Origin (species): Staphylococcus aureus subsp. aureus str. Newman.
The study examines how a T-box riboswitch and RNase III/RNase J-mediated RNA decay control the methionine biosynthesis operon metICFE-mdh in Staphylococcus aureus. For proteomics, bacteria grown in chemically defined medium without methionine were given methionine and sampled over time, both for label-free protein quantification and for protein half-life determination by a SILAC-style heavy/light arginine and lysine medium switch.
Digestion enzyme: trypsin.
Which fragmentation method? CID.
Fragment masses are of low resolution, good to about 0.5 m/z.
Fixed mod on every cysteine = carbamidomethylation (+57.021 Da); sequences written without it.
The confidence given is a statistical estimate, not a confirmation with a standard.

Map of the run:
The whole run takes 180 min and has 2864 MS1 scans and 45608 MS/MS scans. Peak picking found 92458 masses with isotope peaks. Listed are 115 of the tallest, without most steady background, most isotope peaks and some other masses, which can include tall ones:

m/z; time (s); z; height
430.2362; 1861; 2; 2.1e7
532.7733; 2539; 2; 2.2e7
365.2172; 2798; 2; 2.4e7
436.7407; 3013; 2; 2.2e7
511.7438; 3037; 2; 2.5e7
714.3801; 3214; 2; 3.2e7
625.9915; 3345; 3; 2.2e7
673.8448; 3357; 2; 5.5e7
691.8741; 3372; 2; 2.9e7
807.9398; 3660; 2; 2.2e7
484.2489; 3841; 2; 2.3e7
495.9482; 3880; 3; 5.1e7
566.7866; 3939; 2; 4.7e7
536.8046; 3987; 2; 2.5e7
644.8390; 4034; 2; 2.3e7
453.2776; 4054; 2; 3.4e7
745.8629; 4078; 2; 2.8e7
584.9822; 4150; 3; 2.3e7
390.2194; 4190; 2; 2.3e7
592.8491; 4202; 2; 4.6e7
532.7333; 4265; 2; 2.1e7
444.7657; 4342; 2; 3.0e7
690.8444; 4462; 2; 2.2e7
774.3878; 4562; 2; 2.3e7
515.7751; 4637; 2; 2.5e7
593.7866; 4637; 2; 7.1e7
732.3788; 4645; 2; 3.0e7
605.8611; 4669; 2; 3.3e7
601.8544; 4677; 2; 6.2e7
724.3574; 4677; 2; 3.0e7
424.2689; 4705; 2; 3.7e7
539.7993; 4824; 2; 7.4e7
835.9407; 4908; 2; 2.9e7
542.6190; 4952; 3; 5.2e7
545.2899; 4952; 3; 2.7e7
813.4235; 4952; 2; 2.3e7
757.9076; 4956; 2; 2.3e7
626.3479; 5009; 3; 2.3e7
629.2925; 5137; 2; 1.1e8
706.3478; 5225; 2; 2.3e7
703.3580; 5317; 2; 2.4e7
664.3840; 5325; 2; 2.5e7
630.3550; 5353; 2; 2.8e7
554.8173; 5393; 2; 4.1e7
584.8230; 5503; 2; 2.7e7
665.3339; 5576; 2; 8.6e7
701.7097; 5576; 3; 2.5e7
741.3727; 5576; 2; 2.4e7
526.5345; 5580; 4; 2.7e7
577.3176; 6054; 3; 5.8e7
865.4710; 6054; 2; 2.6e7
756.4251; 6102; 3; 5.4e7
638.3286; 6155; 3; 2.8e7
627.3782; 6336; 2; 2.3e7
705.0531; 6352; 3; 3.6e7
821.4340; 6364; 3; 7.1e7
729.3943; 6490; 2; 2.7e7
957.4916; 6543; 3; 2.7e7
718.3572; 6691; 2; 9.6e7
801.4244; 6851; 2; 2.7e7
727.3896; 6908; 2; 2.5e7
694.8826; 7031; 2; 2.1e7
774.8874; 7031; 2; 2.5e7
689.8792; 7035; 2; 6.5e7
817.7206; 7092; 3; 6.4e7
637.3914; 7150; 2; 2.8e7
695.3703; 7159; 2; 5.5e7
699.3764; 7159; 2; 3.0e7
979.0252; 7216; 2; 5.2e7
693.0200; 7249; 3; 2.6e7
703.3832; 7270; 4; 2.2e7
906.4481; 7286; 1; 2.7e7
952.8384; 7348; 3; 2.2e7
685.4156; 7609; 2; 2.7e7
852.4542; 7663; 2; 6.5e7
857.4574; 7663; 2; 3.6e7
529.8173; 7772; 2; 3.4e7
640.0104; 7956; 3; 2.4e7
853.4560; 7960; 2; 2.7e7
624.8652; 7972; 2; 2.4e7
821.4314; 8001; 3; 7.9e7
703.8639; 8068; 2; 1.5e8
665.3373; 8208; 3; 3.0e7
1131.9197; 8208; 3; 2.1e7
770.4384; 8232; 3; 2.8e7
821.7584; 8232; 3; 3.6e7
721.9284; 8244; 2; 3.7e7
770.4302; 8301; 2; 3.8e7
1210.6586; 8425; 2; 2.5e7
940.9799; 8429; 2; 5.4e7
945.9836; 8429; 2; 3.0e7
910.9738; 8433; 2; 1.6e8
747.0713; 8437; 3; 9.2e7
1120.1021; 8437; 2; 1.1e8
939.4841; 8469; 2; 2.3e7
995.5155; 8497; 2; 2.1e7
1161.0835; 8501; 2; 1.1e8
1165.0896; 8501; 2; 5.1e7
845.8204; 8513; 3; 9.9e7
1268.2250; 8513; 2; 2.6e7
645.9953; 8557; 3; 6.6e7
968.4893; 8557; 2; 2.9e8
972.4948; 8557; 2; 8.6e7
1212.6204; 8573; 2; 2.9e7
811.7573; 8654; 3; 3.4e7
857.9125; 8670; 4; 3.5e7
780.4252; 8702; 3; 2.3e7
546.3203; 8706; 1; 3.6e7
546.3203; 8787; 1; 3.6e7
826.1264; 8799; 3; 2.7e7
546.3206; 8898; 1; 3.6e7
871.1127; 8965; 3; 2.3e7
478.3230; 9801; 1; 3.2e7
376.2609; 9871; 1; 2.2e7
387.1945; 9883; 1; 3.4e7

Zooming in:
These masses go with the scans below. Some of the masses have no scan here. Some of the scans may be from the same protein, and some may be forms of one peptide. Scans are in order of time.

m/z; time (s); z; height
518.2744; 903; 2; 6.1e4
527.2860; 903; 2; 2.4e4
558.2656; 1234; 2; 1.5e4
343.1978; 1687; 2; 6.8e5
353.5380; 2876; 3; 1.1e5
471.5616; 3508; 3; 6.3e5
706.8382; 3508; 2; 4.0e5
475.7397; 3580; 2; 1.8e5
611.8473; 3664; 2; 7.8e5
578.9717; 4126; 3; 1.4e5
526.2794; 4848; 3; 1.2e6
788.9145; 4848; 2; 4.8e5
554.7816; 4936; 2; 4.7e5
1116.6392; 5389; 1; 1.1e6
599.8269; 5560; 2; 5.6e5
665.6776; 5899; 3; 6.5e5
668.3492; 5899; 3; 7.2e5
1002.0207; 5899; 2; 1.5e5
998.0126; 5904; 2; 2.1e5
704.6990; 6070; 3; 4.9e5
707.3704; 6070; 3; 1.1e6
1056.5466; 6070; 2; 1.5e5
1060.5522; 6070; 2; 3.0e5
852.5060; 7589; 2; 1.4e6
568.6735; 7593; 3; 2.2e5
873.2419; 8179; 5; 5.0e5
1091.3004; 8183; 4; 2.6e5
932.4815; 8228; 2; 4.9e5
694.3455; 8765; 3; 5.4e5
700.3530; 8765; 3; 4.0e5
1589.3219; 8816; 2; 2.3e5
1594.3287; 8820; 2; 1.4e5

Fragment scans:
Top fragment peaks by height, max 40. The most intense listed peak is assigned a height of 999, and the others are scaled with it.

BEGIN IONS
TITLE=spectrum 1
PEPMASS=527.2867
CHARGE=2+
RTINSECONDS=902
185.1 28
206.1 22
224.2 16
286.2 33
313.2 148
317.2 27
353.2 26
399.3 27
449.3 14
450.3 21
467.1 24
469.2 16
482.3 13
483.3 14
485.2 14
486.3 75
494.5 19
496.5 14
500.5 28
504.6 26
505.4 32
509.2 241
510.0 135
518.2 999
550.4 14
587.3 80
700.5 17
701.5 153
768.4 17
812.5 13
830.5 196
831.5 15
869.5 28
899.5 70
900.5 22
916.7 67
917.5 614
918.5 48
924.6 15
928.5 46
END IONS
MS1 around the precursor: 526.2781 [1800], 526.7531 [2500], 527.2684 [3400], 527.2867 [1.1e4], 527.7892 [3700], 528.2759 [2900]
Proposed sequence: K(+8.01)SENTSITR(+10.01)
Estimated confidence: 99%
Identified fragments:
185.1: y(1)
206.1: b(2)-H2O
224.2: b(2)
286.2: y(2)
353.2: b(3)
399.3: y(3)
449.3: b(4)-H2O
450.3: b(4)-NH3
467.1: b(4)
486.3: y(4)
518.2: precursor-H2O++
587.3: y(5)
701.5: y(6)
768.4: b(7)
830.5: y(7)
831.5: y(7) iso1
869.5: b(8)
899.5: y(8)-H2O
917.5: y(8)
918.5: y(8) iso1

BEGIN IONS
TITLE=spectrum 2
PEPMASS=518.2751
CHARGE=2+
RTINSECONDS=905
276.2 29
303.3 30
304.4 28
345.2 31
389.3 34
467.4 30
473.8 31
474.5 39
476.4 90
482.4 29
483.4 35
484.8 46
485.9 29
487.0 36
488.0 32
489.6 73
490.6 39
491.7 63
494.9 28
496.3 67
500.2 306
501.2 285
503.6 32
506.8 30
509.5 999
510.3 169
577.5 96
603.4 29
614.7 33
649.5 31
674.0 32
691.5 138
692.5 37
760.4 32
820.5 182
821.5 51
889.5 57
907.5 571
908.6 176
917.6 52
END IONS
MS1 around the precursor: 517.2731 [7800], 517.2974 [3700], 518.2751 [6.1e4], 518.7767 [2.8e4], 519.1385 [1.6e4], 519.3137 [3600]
Proposed sequence: KSENTSITR
Estimated confidence: 99%
Identified fragments:
276.2: y(2)
345.2: b(3)
389.3: y(3)
476.4: y(4)
509.5: precursor-H2O++
577.5: y(5)
691.5: y(6)
692.5: y(6) iso1
760.4: b(7)
820.5: y(7)
821.5: y(7) iso1
889.5: y(8)-H2O
907.5: y(8)
908.6: y(8) iso1

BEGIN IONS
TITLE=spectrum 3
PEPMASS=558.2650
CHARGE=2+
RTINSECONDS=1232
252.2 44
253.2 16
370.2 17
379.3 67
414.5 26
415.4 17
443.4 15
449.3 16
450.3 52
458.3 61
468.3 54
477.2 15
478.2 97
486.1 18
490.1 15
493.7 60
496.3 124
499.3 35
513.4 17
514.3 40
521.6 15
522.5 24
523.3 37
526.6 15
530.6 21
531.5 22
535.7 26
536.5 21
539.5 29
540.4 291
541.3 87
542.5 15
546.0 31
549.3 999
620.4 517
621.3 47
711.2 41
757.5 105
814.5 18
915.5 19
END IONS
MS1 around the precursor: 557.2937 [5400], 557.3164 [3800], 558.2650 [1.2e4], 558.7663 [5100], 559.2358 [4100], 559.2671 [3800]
Proposed sequence: EASAHPSNFR
Estimated confidence: 99%
Identified fragments:
379.3: y(6)++
458.3: y(8)++
468.3: a(5)
478.2: b(5)-H2O
493.7: y(9)++
496.3: b(5)
523.3: y(4)
549.3: precursor-H2O++
620.4: y(5)
621.3: y(5) iso1
757.5: y(6)

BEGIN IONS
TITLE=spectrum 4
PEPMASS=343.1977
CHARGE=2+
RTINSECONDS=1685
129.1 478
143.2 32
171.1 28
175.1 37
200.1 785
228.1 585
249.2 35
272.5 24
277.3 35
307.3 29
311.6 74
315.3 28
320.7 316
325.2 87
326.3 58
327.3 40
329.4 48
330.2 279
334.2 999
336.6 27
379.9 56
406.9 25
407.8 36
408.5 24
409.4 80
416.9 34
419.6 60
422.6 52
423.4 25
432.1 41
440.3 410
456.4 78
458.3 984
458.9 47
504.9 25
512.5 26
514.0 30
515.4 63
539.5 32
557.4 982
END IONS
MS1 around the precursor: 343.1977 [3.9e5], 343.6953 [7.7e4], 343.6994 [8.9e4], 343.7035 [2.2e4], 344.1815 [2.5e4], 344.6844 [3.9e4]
Proposed sequence: AVGVDPK
Estimated confidence: 85%
Other possibilities: none of these, probability 15%
Identified fragments:
129.1: y(1)-H2O
143.2: a(2)
171.1: b(2)
200.1: a(3)
228.1: b(3)
334.2: precursor-H2O++
458.3: y(4)
515.4: y(5)
539.5: b(6)

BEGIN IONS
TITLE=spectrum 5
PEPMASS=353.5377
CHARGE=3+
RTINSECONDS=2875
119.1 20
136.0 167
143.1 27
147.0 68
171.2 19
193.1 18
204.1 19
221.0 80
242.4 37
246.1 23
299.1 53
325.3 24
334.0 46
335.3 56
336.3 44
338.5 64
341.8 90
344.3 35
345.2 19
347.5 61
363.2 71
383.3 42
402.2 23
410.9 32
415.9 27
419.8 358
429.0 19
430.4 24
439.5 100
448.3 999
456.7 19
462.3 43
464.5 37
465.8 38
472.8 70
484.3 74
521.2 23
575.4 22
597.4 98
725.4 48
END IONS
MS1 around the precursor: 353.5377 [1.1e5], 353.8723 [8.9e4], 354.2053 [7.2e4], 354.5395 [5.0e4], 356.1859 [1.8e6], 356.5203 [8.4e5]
Proposed sequence: YGIQLTHVK
Estimated confidence: 99%
Identified fragments:
136.0: Y immonium
193.1: a(2)
221.0: b(2)
246.1: y(2)
363.2: y(6)++
383.3: y(3)
419.8: y(7)++
439.5: y(8)-H2O++
448.3: y(8)++
462.3: b(4)
484.3: y(4)
575.4: b(5)
597.4: y(5)
725.4: y(6)

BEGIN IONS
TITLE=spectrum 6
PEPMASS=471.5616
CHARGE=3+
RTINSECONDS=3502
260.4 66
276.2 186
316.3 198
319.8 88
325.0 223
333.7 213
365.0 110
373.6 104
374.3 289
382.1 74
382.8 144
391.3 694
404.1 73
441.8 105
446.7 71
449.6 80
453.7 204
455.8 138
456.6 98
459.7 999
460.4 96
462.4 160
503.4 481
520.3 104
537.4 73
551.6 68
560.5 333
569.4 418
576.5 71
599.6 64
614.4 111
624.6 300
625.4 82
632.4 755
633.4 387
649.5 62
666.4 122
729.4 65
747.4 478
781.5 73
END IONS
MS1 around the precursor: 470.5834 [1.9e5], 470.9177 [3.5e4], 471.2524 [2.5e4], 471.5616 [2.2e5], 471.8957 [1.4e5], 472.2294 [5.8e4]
Proposed sequence: FKFNEDEENLK
Estimated confidence: 99%
Identified fragments:
260.4: y(2)
276.2: b(2)
325.0: b(5)-H2O++
333.7: b(5)++
374.3: y(3)
391.3: b(6)++
446.7: b(7)-H2O++
455.8: b(7)++
503.4: y(4)
520.3: b(8)++ or b(4)-NH3
537.4: b(4)
569.4: y(9)++
614.4: y(5)-H2O
632.4: y(5)
649.5: b(5)-NH3
666.4: b(5)
729.4: y(6)-H2O
747.4: y(6)
781.5: b(6)

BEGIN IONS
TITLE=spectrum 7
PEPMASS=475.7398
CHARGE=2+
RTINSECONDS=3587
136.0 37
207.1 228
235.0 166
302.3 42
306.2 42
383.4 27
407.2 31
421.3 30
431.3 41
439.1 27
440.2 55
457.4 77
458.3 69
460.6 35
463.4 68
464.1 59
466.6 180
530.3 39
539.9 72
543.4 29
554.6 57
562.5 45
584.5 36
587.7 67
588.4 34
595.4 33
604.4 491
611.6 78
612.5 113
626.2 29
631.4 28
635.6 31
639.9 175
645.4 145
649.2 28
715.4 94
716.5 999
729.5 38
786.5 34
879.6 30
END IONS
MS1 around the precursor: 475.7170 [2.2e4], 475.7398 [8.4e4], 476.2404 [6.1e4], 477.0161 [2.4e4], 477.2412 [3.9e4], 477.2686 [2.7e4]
Proposed sequence: AYADVEFK(+8.01)
Estimated confidence: 99%
Identified fragments:
136.0: Y immonium
207.1: a(2)
235.0: b(2)
302.3: y(2)
306.2: b(3)
421.3: b(4)
431.3: y(3)
466.6: precursor-H2O++
530.3: y(4)
631.4: b(6)-H2O
645.4: y(5)
716.5: y(6)
879.6: y(7)

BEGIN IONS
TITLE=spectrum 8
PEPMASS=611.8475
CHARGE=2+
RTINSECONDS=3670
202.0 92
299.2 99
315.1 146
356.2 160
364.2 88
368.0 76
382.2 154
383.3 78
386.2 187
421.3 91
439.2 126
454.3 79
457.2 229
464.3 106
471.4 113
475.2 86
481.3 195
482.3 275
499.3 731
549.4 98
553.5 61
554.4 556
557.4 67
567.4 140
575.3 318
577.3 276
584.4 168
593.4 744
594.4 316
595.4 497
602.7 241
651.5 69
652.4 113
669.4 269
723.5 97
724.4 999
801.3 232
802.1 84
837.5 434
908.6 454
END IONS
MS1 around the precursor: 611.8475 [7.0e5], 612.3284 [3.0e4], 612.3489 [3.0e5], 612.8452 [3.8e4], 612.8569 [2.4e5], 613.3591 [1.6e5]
Proposed sequence: SNIALIGPTGSGK(+8.01)
Estimated confidence: 99%
Identified fragments:
202.0: b(2)
299.2: y(3)
315.1: b(3)
356.2: y(4)
368.0: b(4)-H2O
386.2: b(4)
439.2: y(5)-H2O
457.2: y(5)
481.3: b(5)-H2O
482.3: b(5)-NH3
499.3: b(5)
554.4: y(6)
584.4: a(6)
595.4: b(6)-NH3
602.7: precursor-H2O++
651.5: b(7)-H2O
652.4: b(7)-NH3
669.4: b(7)
724.4: y(8)
837.5: y(9)
908.6: y(10)

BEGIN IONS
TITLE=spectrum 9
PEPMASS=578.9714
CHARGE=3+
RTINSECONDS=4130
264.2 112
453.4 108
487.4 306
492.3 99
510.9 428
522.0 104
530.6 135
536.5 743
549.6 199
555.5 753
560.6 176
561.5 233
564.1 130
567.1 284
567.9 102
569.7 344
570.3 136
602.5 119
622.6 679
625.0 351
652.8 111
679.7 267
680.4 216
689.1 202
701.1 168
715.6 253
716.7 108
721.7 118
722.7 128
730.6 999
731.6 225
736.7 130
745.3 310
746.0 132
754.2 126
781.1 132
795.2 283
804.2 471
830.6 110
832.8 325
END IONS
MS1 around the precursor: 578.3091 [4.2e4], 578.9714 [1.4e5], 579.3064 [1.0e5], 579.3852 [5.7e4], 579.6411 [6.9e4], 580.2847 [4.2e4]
Proposed sequence: AGFTDRKEDIDQLVK
Estimated confidence: 99%
Identified fragments:
453.4: b(8)++
487.4: y(4)
492.3: b(5)
510.9: b(9)++
536.5: y(13)+++
555.5: y(14)+++
602.5: y(5)
622.6: y(10)++
625.0: b(11)++
679.7: y(11)++ or b(12)-H2O++
689.1: b(12)++
715.6: y(6)
716.7: y(6) iso1
730.6: y(12)++
745.3: b(13)++
795.2: b(14)++ or y(13)-H2O++
804.2: y(13)++
830.6: y(7)
832.8: y(14)++

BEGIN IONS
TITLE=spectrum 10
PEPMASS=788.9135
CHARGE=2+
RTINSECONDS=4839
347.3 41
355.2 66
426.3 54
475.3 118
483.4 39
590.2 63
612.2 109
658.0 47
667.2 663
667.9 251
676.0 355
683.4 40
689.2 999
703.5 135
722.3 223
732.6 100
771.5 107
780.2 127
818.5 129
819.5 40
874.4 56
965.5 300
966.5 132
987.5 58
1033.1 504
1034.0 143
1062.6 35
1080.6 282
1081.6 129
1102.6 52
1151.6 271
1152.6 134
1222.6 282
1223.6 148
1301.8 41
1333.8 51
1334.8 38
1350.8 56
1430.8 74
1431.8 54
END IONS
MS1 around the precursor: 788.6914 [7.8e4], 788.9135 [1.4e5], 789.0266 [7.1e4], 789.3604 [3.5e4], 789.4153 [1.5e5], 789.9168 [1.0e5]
Proposed sequence: LIQAADFDIDKAEK
Estimated confidence: 99%
Identified fragments:
347.3: y(3)
355.2: b(3)
426.3: b(4)
475.3: y(4)
483.4: y(8)++
590.2: y(5)
612.2: b(6) or y(11)++
667.2: y(12)-H2O++
676.0: y(12)++
703.5: y(6)
732.6: y(13)++
780.2: precursor-H2O++
818.5: y(7)
819.5: y(7) iso1
874.4: b(8)
965.5: y(8)
966.5: y(8) iso1
987.5: b(9)
1062.6: y(9)-H2O
1080.6: y(9)
1081.6: y(9) iso1
1102.6: b(10)
1151.6: y(10)
1152.6: y(10) iso1
1222.6: y(11)
1223.6: y(11) iso1
1301.8: b(12)
1333.8: y(12)-NH3
1334.8: y(12)-NH3 iso1
1350.8: y(12)
1430.8: b(13)
1431.8: b(13) iso1

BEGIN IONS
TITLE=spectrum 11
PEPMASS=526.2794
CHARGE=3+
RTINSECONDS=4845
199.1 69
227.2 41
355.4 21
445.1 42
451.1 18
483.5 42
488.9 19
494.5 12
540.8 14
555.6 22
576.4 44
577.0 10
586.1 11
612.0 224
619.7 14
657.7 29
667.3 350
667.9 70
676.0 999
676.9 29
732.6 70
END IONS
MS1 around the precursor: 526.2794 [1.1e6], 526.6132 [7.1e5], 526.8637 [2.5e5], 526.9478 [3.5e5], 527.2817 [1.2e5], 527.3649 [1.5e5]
Same neutral mass as scan 10, in a different charge state and at about the same time. Recurring here: that scan's y(8)++, y(12)++ and y(13)++.
Proposed sequence: LIQAADFDIDKAEK
Estimated confidence: 90%
Identified fragments:
199.1: a(2)
227.2: b(2)
483.5: y(8)++
576.4: y(10)++
612.0: y(11)++
667.3: y(12)-H2O++ or y(12)-NH3++
676.0: y(12)++
732.6: y(13)++

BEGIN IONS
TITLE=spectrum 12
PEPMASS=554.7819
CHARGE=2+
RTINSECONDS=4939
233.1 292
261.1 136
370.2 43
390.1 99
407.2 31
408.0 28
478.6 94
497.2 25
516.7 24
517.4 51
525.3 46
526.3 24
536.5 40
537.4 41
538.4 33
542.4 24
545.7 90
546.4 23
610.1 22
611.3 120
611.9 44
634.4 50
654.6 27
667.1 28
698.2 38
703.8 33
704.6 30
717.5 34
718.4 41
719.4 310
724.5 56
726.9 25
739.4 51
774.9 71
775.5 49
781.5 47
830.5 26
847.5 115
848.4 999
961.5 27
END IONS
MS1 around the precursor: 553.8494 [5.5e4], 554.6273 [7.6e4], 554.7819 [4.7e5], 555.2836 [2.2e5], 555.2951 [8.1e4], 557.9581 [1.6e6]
Proposed sequence: FIEYWTNK(+8.01)
Estimated confidence: 98%
Identified fragments:
233.1: a(2)
261.1: b(2)
370.2: y(3)
390.1: b(3)
545.7: precursor-H2O++
719.4: y(5)
739.4: b(5)
848.4: y(6)
961.5: y(7)

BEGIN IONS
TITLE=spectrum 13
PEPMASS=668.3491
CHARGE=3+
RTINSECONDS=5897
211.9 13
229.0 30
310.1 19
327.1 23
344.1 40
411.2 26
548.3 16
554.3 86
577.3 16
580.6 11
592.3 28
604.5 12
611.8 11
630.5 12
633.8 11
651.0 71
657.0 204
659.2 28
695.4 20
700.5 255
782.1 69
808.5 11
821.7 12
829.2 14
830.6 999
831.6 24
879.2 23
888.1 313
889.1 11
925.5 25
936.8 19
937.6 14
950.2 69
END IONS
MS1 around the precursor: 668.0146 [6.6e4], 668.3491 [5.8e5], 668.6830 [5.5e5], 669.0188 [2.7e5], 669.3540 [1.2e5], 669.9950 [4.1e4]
Proposed sequence: NNDPYPQELEHTALLIK(+8.01)
Estimated confidence: 90%
Identified fragments:
229.0: b(2)
327.1: b(3)-NH3
344.1: b(3)
554.3: y(14)+++
700.5: y(12)++
782.1: y(13)++
830.6: y(14)++
879.2: y(15)-H2O++
888.1: y(15)++

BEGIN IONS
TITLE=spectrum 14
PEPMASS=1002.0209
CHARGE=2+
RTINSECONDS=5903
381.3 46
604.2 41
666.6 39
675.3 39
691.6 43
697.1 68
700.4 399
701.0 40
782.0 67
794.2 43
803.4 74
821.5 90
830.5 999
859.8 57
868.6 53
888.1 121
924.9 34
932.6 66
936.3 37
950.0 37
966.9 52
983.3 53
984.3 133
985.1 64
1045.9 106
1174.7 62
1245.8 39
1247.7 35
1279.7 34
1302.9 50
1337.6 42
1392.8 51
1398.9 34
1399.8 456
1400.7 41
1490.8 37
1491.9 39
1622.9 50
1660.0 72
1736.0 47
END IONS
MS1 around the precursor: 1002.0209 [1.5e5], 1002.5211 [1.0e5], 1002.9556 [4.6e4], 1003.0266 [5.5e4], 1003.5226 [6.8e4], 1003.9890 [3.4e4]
The same neutral mass as scan 13, in a different charge state and at about the same time. Recurring here: that scan's y(12)++, y(13)++, y(14)++ and y(15)++.
Proposed sequence: NNDPYPQELEHTALLIK(+8.01)
Estimated confidence: 99%
Identified fragments:
381.3: y(3)
604.2: b(5)
666.6: y(6)
691.6: y(12)-H2O++
700.4: y(12)++
782.0: y(13)++
821.5: y(14)-H2O++
830.5: y(14)++
888.1: y(15)++
932.6: y(8)
1045.9: y(9)
1174.7: y(10)
1302.9: y(11)
1337.6: b(11)
1399.8: y(12)
1400.7: y(12) iso1
1622.9: b(14)
1660.0: y(14)
1736.0: b(15)

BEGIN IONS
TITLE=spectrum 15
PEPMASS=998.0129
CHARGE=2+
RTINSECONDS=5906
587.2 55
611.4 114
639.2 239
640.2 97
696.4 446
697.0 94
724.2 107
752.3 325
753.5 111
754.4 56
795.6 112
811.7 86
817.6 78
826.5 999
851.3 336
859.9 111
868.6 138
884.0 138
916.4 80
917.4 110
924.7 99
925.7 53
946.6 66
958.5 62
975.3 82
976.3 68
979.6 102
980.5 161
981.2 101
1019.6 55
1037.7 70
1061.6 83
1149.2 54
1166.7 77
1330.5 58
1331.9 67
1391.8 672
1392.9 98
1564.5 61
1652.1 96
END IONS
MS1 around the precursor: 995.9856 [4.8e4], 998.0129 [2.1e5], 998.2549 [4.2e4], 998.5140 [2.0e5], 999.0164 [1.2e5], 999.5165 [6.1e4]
Against scan 13, the neutral mass is about 8.01 Da lighter. Shifted by that mass, divided by the ion's charge: scan 13's y(12)++ to 696.4, y(14)++ to 826.5, y(15)++ to 884.0.
Proposed sequence: NNDPYPQELEHTALLIK
Estimated confidence: 99%
Identified fragments:
587.2: b(5)-NH3
639.2: y(11)-H2O++
696.4: y(12)++
795.6: y(7)
817.6: y(14)-H2O++
826.5: y(14)++
868.6: b(15)++
884.0: y(15)++
924.7: y(8)
925.7: y(8) iso1
958.5: b(8)
1019.6: y(9)-H2O
1037.7: y(9)
1166.7: y(10)
1391.8: y(12)
1392.9: y(12) iso1
1652.1: y(14)

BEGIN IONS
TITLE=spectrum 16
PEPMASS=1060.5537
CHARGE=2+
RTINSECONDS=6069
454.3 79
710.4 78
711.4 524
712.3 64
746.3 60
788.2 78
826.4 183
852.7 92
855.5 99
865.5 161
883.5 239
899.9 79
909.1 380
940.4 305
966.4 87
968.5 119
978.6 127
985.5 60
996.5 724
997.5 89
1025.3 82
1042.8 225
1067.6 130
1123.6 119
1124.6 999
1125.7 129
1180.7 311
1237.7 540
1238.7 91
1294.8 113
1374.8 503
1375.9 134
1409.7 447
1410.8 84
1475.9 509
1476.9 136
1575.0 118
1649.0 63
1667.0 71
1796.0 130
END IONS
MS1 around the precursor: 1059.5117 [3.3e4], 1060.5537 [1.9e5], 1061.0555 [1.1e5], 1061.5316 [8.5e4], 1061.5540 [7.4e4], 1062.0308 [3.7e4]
Proposed sequence: STDLEVTHLALNDGTVEGLK(+8.01)
Estimated confidence: 99%
Identified fragments:
454.3: y(4)
711.4: y(7)
712.3: y(7) iso1
746.3: b(7)
788.2: y(15)++
826.4: y(8)
852.7: y(16)++
855.5: a(8)
865.5: b(8)-H2O
883.5: b(8)
899.9: y(17)-H2O++
909.1: y(17)++
940.4: y(9)
966.4: y(18)++
968.5: a(9)
978.6: b(9)-H2O
996.5: b(9)
997.5: b(9) iso1
1067.6: b(10)
1124.6: y(11)
1125.7: y(11) iso1
1180.7: b(11)
1237.7: y(12)
1238.7: y(12) iso1
1294.8: b(12)
1374.8: y(13)
1375.9: y(13) iso1
1409.7: b(13)
1410.8: b(13) iso1
1475.9: y(14)
1476.9: y(14) iso1
1575.0: y(15)
1649.0: b(16)-H2O
1667.0: b(16)
1796.0: b(17)

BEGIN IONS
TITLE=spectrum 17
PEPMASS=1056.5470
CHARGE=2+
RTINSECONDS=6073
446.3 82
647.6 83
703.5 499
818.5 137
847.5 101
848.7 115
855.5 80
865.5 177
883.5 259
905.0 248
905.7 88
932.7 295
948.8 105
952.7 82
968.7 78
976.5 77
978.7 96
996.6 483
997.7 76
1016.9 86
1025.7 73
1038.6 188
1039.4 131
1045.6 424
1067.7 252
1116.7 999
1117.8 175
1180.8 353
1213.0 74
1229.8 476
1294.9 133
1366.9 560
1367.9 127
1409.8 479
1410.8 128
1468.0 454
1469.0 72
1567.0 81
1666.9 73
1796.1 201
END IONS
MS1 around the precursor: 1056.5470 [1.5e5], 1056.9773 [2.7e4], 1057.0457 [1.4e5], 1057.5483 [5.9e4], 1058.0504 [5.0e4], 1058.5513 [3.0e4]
Against scan 16, the neutral mass is about 8.01 Da lighter. The peaks in common include that scan's b(8), b(9), b(10), b(11), b(12), b(13), b(16) and b(17). Shifted by that mass: that scan's y(4) to 446.3, y(7) to 703.5, y(8) to 818.5, y(9) to 932.7, y(11) to 1116.7.
Proposed sequence: STDLEVTHLALNDGTVEGLK
Estimated confidence: 99%
Identified fragments:
446.3: y(4)
703.5: y(7)
818.5: y(8)
848.7: y(16)++
855.5: a(8)
865.5: b(8)-H2O
883.5: b(8)
905.0: y(17)++
932.7: y(9)
968.7: a(9)
978.7: b(9)-H2O
996.6: b(9)
997.7: b(9) iso1
1045.6: y(10)
1067.7: b(10)
1116.7: y(11)
1117.8: y(11) iso1
1180.8: b(11)
1229.8: y(12)
1294.9: b(12)
1366.9: y(13)
1367.9: y(13) iso1
1409.8: b(13)
1410.8: b(13) iso1
1468.0: y(14)
1469.0: y(14) iso1
1567.0: y(15)
1666.9: b(16)
1796.1: b(17)

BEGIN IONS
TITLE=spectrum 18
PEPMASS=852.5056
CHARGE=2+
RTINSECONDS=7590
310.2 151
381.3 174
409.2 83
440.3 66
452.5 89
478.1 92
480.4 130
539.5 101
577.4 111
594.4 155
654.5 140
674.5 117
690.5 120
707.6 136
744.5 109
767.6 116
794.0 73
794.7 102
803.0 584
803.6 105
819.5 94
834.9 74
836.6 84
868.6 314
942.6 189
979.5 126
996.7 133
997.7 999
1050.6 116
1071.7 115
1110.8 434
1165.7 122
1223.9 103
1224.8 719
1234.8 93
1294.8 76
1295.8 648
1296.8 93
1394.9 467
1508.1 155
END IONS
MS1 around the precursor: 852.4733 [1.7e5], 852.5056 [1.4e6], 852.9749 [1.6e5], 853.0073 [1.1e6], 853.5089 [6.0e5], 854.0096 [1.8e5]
Proposed sequence: VPIVANLETLDVTALK(+8.01)
Estimated confidence: 99%
Identified fragments:
310.2: b(3)
381.3: a(4)
440.3: y(4)
452.5: a(5)
480.4: b(5)
539.5: y(5)
577.4: b(6)-NH3
594.4: b(6)
654.5: y(6)
690.5: b(7)-NH3
707.6: b(7)
767.6: y(7)
794.0: y(15)-H2O++
803.0: y(15)++
819.5: b(8)-NH3
836.6: b(8)
868.6: y(8)
979.5: y(9)-H2O
997.7: y(9)
1050.6: b(10)
1110.8: y(10)
1165.7: b(11)
1224.8: y(11)
1295.8: y(12)
1296.8: y(12) iso1
1394.9: y(13)
1508.1: y(14)

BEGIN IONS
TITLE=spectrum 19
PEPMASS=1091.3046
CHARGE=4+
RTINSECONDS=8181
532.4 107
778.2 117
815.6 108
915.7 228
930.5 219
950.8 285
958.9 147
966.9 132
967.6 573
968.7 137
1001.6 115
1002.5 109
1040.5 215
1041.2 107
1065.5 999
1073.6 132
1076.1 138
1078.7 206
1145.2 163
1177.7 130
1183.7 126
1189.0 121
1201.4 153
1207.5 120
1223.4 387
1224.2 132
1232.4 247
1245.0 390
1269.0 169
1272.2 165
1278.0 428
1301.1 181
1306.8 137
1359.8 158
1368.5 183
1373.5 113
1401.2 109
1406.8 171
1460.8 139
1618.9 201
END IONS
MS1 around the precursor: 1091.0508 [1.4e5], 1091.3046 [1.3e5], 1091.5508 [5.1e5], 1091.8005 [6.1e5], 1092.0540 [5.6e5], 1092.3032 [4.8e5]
Proposed sequence: RPSEEELQDLKDRYEFIGGLSPLAGTTDDQADALVSALNK
Estimated confidence: 90%
Identified fragments:
532.4: y(5)
815.6: y(8)
915.7: b(24)+++
930.5: y(9)
950.8: y(19)++
1001.6: y(10)
1040.5: b(28)+++
1145.2: b(31)+++
1189.0: b(20)++
1223.4: b(21)-H2O++
1232.4: b(21)++
1245.0: b(34)+++ or y(12)
1278.0: b(35)+++
1359.8: y(13)
1401.2: b(25)++
1460.8: y(14)
1618.9: y(16)

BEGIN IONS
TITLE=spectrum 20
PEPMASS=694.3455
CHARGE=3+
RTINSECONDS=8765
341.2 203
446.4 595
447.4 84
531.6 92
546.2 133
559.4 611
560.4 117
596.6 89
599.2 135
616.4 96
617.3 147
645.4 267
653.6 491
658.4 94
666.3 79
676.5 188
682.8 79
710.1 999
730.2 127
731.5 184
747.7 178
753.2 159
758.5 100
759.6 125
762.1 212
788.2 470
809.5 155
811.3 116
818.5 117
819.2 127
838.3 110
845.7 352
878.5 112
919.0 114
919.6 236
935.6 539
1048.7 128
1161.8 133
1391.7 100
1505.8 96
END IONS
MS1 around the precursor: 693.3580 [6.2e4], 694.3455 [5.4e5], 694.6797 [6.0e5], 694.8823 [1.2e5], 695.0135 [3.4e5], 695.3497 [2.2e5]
Proposed sequence: EDFDGVLNEFDKIIGVDR
Estimated confidence: 99%
Identified fragments:
446.4: y(4)
447.4: y(4) iso1
531.6: y(9)++
546.2: b(5)-H2O
559.4: y(5)
560.4: y(5) iso1
596.6: y(10)++
653.6: y(11)++
710.1: y(12)++
758.5: b(7)-H2O
759.6: y(13)++
762.1: b(13)++
788.2: y(14)++
809.5: b(14)-H2O++
818.5: b(14)++
845.7: y(15)++
919.0: y(16)++
1391.7: b(12)-H2O

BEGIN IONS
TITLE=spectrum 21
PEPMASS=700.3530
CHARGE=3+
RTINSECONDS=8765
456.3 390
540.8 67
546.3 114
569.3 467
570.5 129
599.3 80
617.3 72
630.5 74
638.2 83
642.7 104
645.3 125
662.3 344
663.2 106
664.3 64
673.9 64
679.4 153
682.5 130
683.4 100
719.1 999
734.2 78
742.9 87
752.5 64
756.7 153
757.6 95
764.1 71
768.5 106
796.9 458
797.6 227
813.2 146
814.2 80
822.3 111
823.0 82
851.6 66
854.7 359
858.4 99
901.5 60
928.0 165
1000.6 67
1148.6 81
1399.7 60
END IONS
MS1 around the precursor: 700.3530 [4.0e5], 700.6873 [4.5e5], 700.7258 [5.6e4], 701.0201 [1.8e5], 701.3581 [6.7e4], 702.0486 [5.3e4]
Relative to scan 20, this peptide measures about 18.02 Da heavier. Shifted by that mass, divided by the ion's charge: that scan's y(9)++ to 540.8, y(11)++ to 662.3, y(12)++ to 719.1, y(13)++ to 768.5, y(14)++ to 796.9.
Proposed sequence: EDFDGVLNEFDK(+8.01)IIGVDR(+10.01)
Estimated confidence: 99%
Identified fragments:
456.3: y(4)
540.8: y(9)++
546.3: b(5)-H2O
569.3: y(5)
570.5: y(5) iso1
645.3: b(6)-H2O
662.3: y(11)++
682.5: y(6)
719.1: y(12)++
768.5: y(13)++
796.9: y(14)++
822.3: b(14)++
854.7: y(15)++
928.0: y(16)++
1399.7: b(12)-H2O

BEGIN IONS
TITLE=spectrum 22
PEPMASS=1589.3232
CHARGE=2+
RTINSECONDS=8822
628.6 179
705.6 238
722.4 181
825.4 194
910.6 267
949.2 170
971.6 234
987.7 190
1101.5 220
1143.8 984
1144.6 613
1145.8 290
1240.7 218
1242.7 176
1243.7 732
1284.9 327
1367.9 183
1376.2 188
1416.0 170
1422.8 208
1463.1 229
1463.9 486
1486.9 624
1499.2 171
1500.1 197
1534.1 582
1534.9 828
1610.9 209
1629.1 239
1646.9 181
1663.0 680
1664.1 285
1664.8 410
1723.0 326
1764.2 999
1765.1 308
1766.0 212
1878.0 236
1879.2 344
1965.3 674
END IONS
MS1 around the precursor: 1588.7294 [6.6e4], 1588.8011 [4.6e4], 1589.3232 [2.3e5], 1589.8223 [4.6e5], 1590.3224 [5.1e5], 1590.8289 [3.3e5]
Proposed sequence: TLNVPFAIADATSLTEAGYVGDDVENILLR
Estimated confidence: 90%
Identified fragments:
628.6: y(5)
910.6: b(9)-NH3
971.6: y(8)
1143.8: y(10)
1144.6: y(10) iso1
1242.7: y(11)
1284.9: b(13)-NH3
1463.1: y(13)
1534.1: y(14)
1663.0: y(15)
1664.1: y(15) iso1
1764.2: y(16)
1765.1: y(16) iso1

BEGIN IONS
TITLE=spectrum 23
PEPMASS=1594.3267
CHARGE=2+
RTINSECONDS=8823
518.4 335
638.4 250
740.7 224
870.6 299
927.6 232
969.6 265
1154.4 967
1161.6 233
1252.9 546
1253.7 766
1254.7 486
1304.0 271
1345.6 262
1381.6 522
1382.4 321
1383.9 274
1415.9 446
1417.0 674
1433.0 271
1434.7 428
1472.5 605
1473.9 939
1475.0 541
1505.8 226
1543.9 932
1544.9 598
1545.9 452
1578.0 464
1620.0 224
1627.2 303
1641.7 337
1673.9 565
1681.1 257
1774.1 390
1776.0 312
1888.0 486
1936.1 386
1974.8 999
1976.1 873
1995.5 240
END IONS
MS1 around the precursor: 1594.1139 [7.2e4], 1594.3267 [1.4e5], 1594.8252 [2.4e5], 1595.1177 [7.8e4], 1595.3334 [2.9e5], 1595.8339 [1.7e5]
Compared with scan 22, this peptide measures about 10.01 Da heavier. Shifted by that mass: scan 22's y(5) to 638.4, y(11) to 1252.9, y(14) to 1543.9, y(16) to 1774.1.
Proposed sequence: TLNVPFAIADATSLTEAGYVGDDVENILLR(+10.01)
Estimated confidence: 60%
Other possibilities: none of these, probability 40%
Identified fragments:
638.4: y(5)
927.6: b(9)
1252.9: y(11)
1415.9: y(12)
1543.9: y(14)
1544.9: y(14) iso1
1774.1: y(16)
1936.1: b(19)

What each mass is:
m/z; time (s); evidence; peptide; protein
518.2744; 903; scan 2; KSENTSITR; clpX
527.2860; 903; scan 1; K(+8.01)SENTSITR(+10.01); clpX
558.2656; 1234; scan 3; EASAHPSNFR; carA
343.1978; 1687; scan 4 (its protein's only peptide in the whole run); AVGVDPK; fadA (rests on one peptide)
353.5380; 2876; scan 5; YGIQLTHVK; cpfC
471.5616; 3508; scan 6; FKFNEDEENLK; clpX
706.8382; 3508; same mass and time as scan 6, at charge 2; FKFNEDEENLK; clpX
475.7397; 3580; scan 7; AYADVEFK(+8.01); cpfC
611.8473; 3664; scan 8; SNIALIGPTGSGK(+8.01); clpX
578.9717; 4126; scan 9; AGFTDRKEDIDQLVK; carA
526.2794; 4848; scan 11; LIQAADFDIDKAEK; clpX
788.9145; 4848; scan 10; LIQAADFDIDKAEK; clpX
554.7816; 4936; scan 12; FIEYWTNK(+8.01); cpfC
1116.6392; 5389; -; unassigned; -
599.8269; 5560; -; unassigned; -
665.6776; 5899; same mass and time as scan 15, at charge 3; NNDPYPQELEHTALLIK; cpfC
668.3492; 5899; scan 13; NNDPYPQELEHTALLIK(+8.01); cpfC
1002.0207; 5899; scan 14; NNDPYPQELEHTALLIK(+8.01); cpfC
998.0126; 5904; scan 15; NNDPYPQELEHTALLIK; cpfC
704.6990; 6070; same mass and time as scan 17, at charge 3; STDLEVTHLALNDGTVEGLK; carA
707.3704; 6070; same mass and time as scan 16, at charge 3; STDLEVTHLALNDGTVEGLK(+8.01); carA
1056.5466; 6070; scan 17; STDLEVTHLALNDGTVEGLK; carA
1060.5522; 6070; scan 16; STDLEVTHLALNDGTVEGLK(+8.01); carA
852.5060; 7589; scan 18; VPIVANLETLDVTALK(+8.01); clpX
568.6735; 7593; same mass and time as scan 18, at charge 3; VPIVANLETLDVTALK(+8.01); clpX
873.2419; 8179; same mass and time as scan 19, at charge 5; RPSEEELQDLKDRYEFIGGLSPLAGTTDDQADALVSALNK; cpfC
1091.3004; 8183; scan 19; RPSEEELQDLKDRYEFIGGLSPLAGTTDDQADALVSALNK; cpfC
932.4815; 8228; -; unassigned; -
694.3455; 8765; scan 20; EDFDGVLNEFDKIIGVDR; nfo
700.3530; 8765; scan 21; EDFDGVLNEFDK(+8.01)IIGVDR(+10.01); nfo
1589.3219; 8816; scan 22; TLNVPFAIADATSLTEAGYVGDDVENILLR; clpX
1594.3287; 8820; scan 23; TLNVPFAIADATSLTEAGYVGDDVENILLR(+10.01) (uncertain); clpX, if the peptide is right

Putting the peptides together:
- Scans 1, 2, 6, 8, 10, 11, 18 and 22: 6 peptides of ATP-dependent Clp protease ATP-binding subunit ClpX (clpX, A6QHK8). These scans cover residues 2-12, 111-123, 133-176, 190-198 and 302-317 of its 420 residues. Scan 23 may belong here too.
- Scans 3, 9, 16 and 17: 3 peptides of Carbamoyl phosphate synthase small chain (carA, P63729). These scans cover residues 84-93, 130-144 and 302-321 of its 366 residues.
- Scans 5, 7, 12, 13, 14, 15 and 19: 5 peptides of Coproporphyrin III ferrochelatase (cpfC, P64124). These scans cover residues 33-80, 135-143, 151-158 and 191-207 of its 307 residues.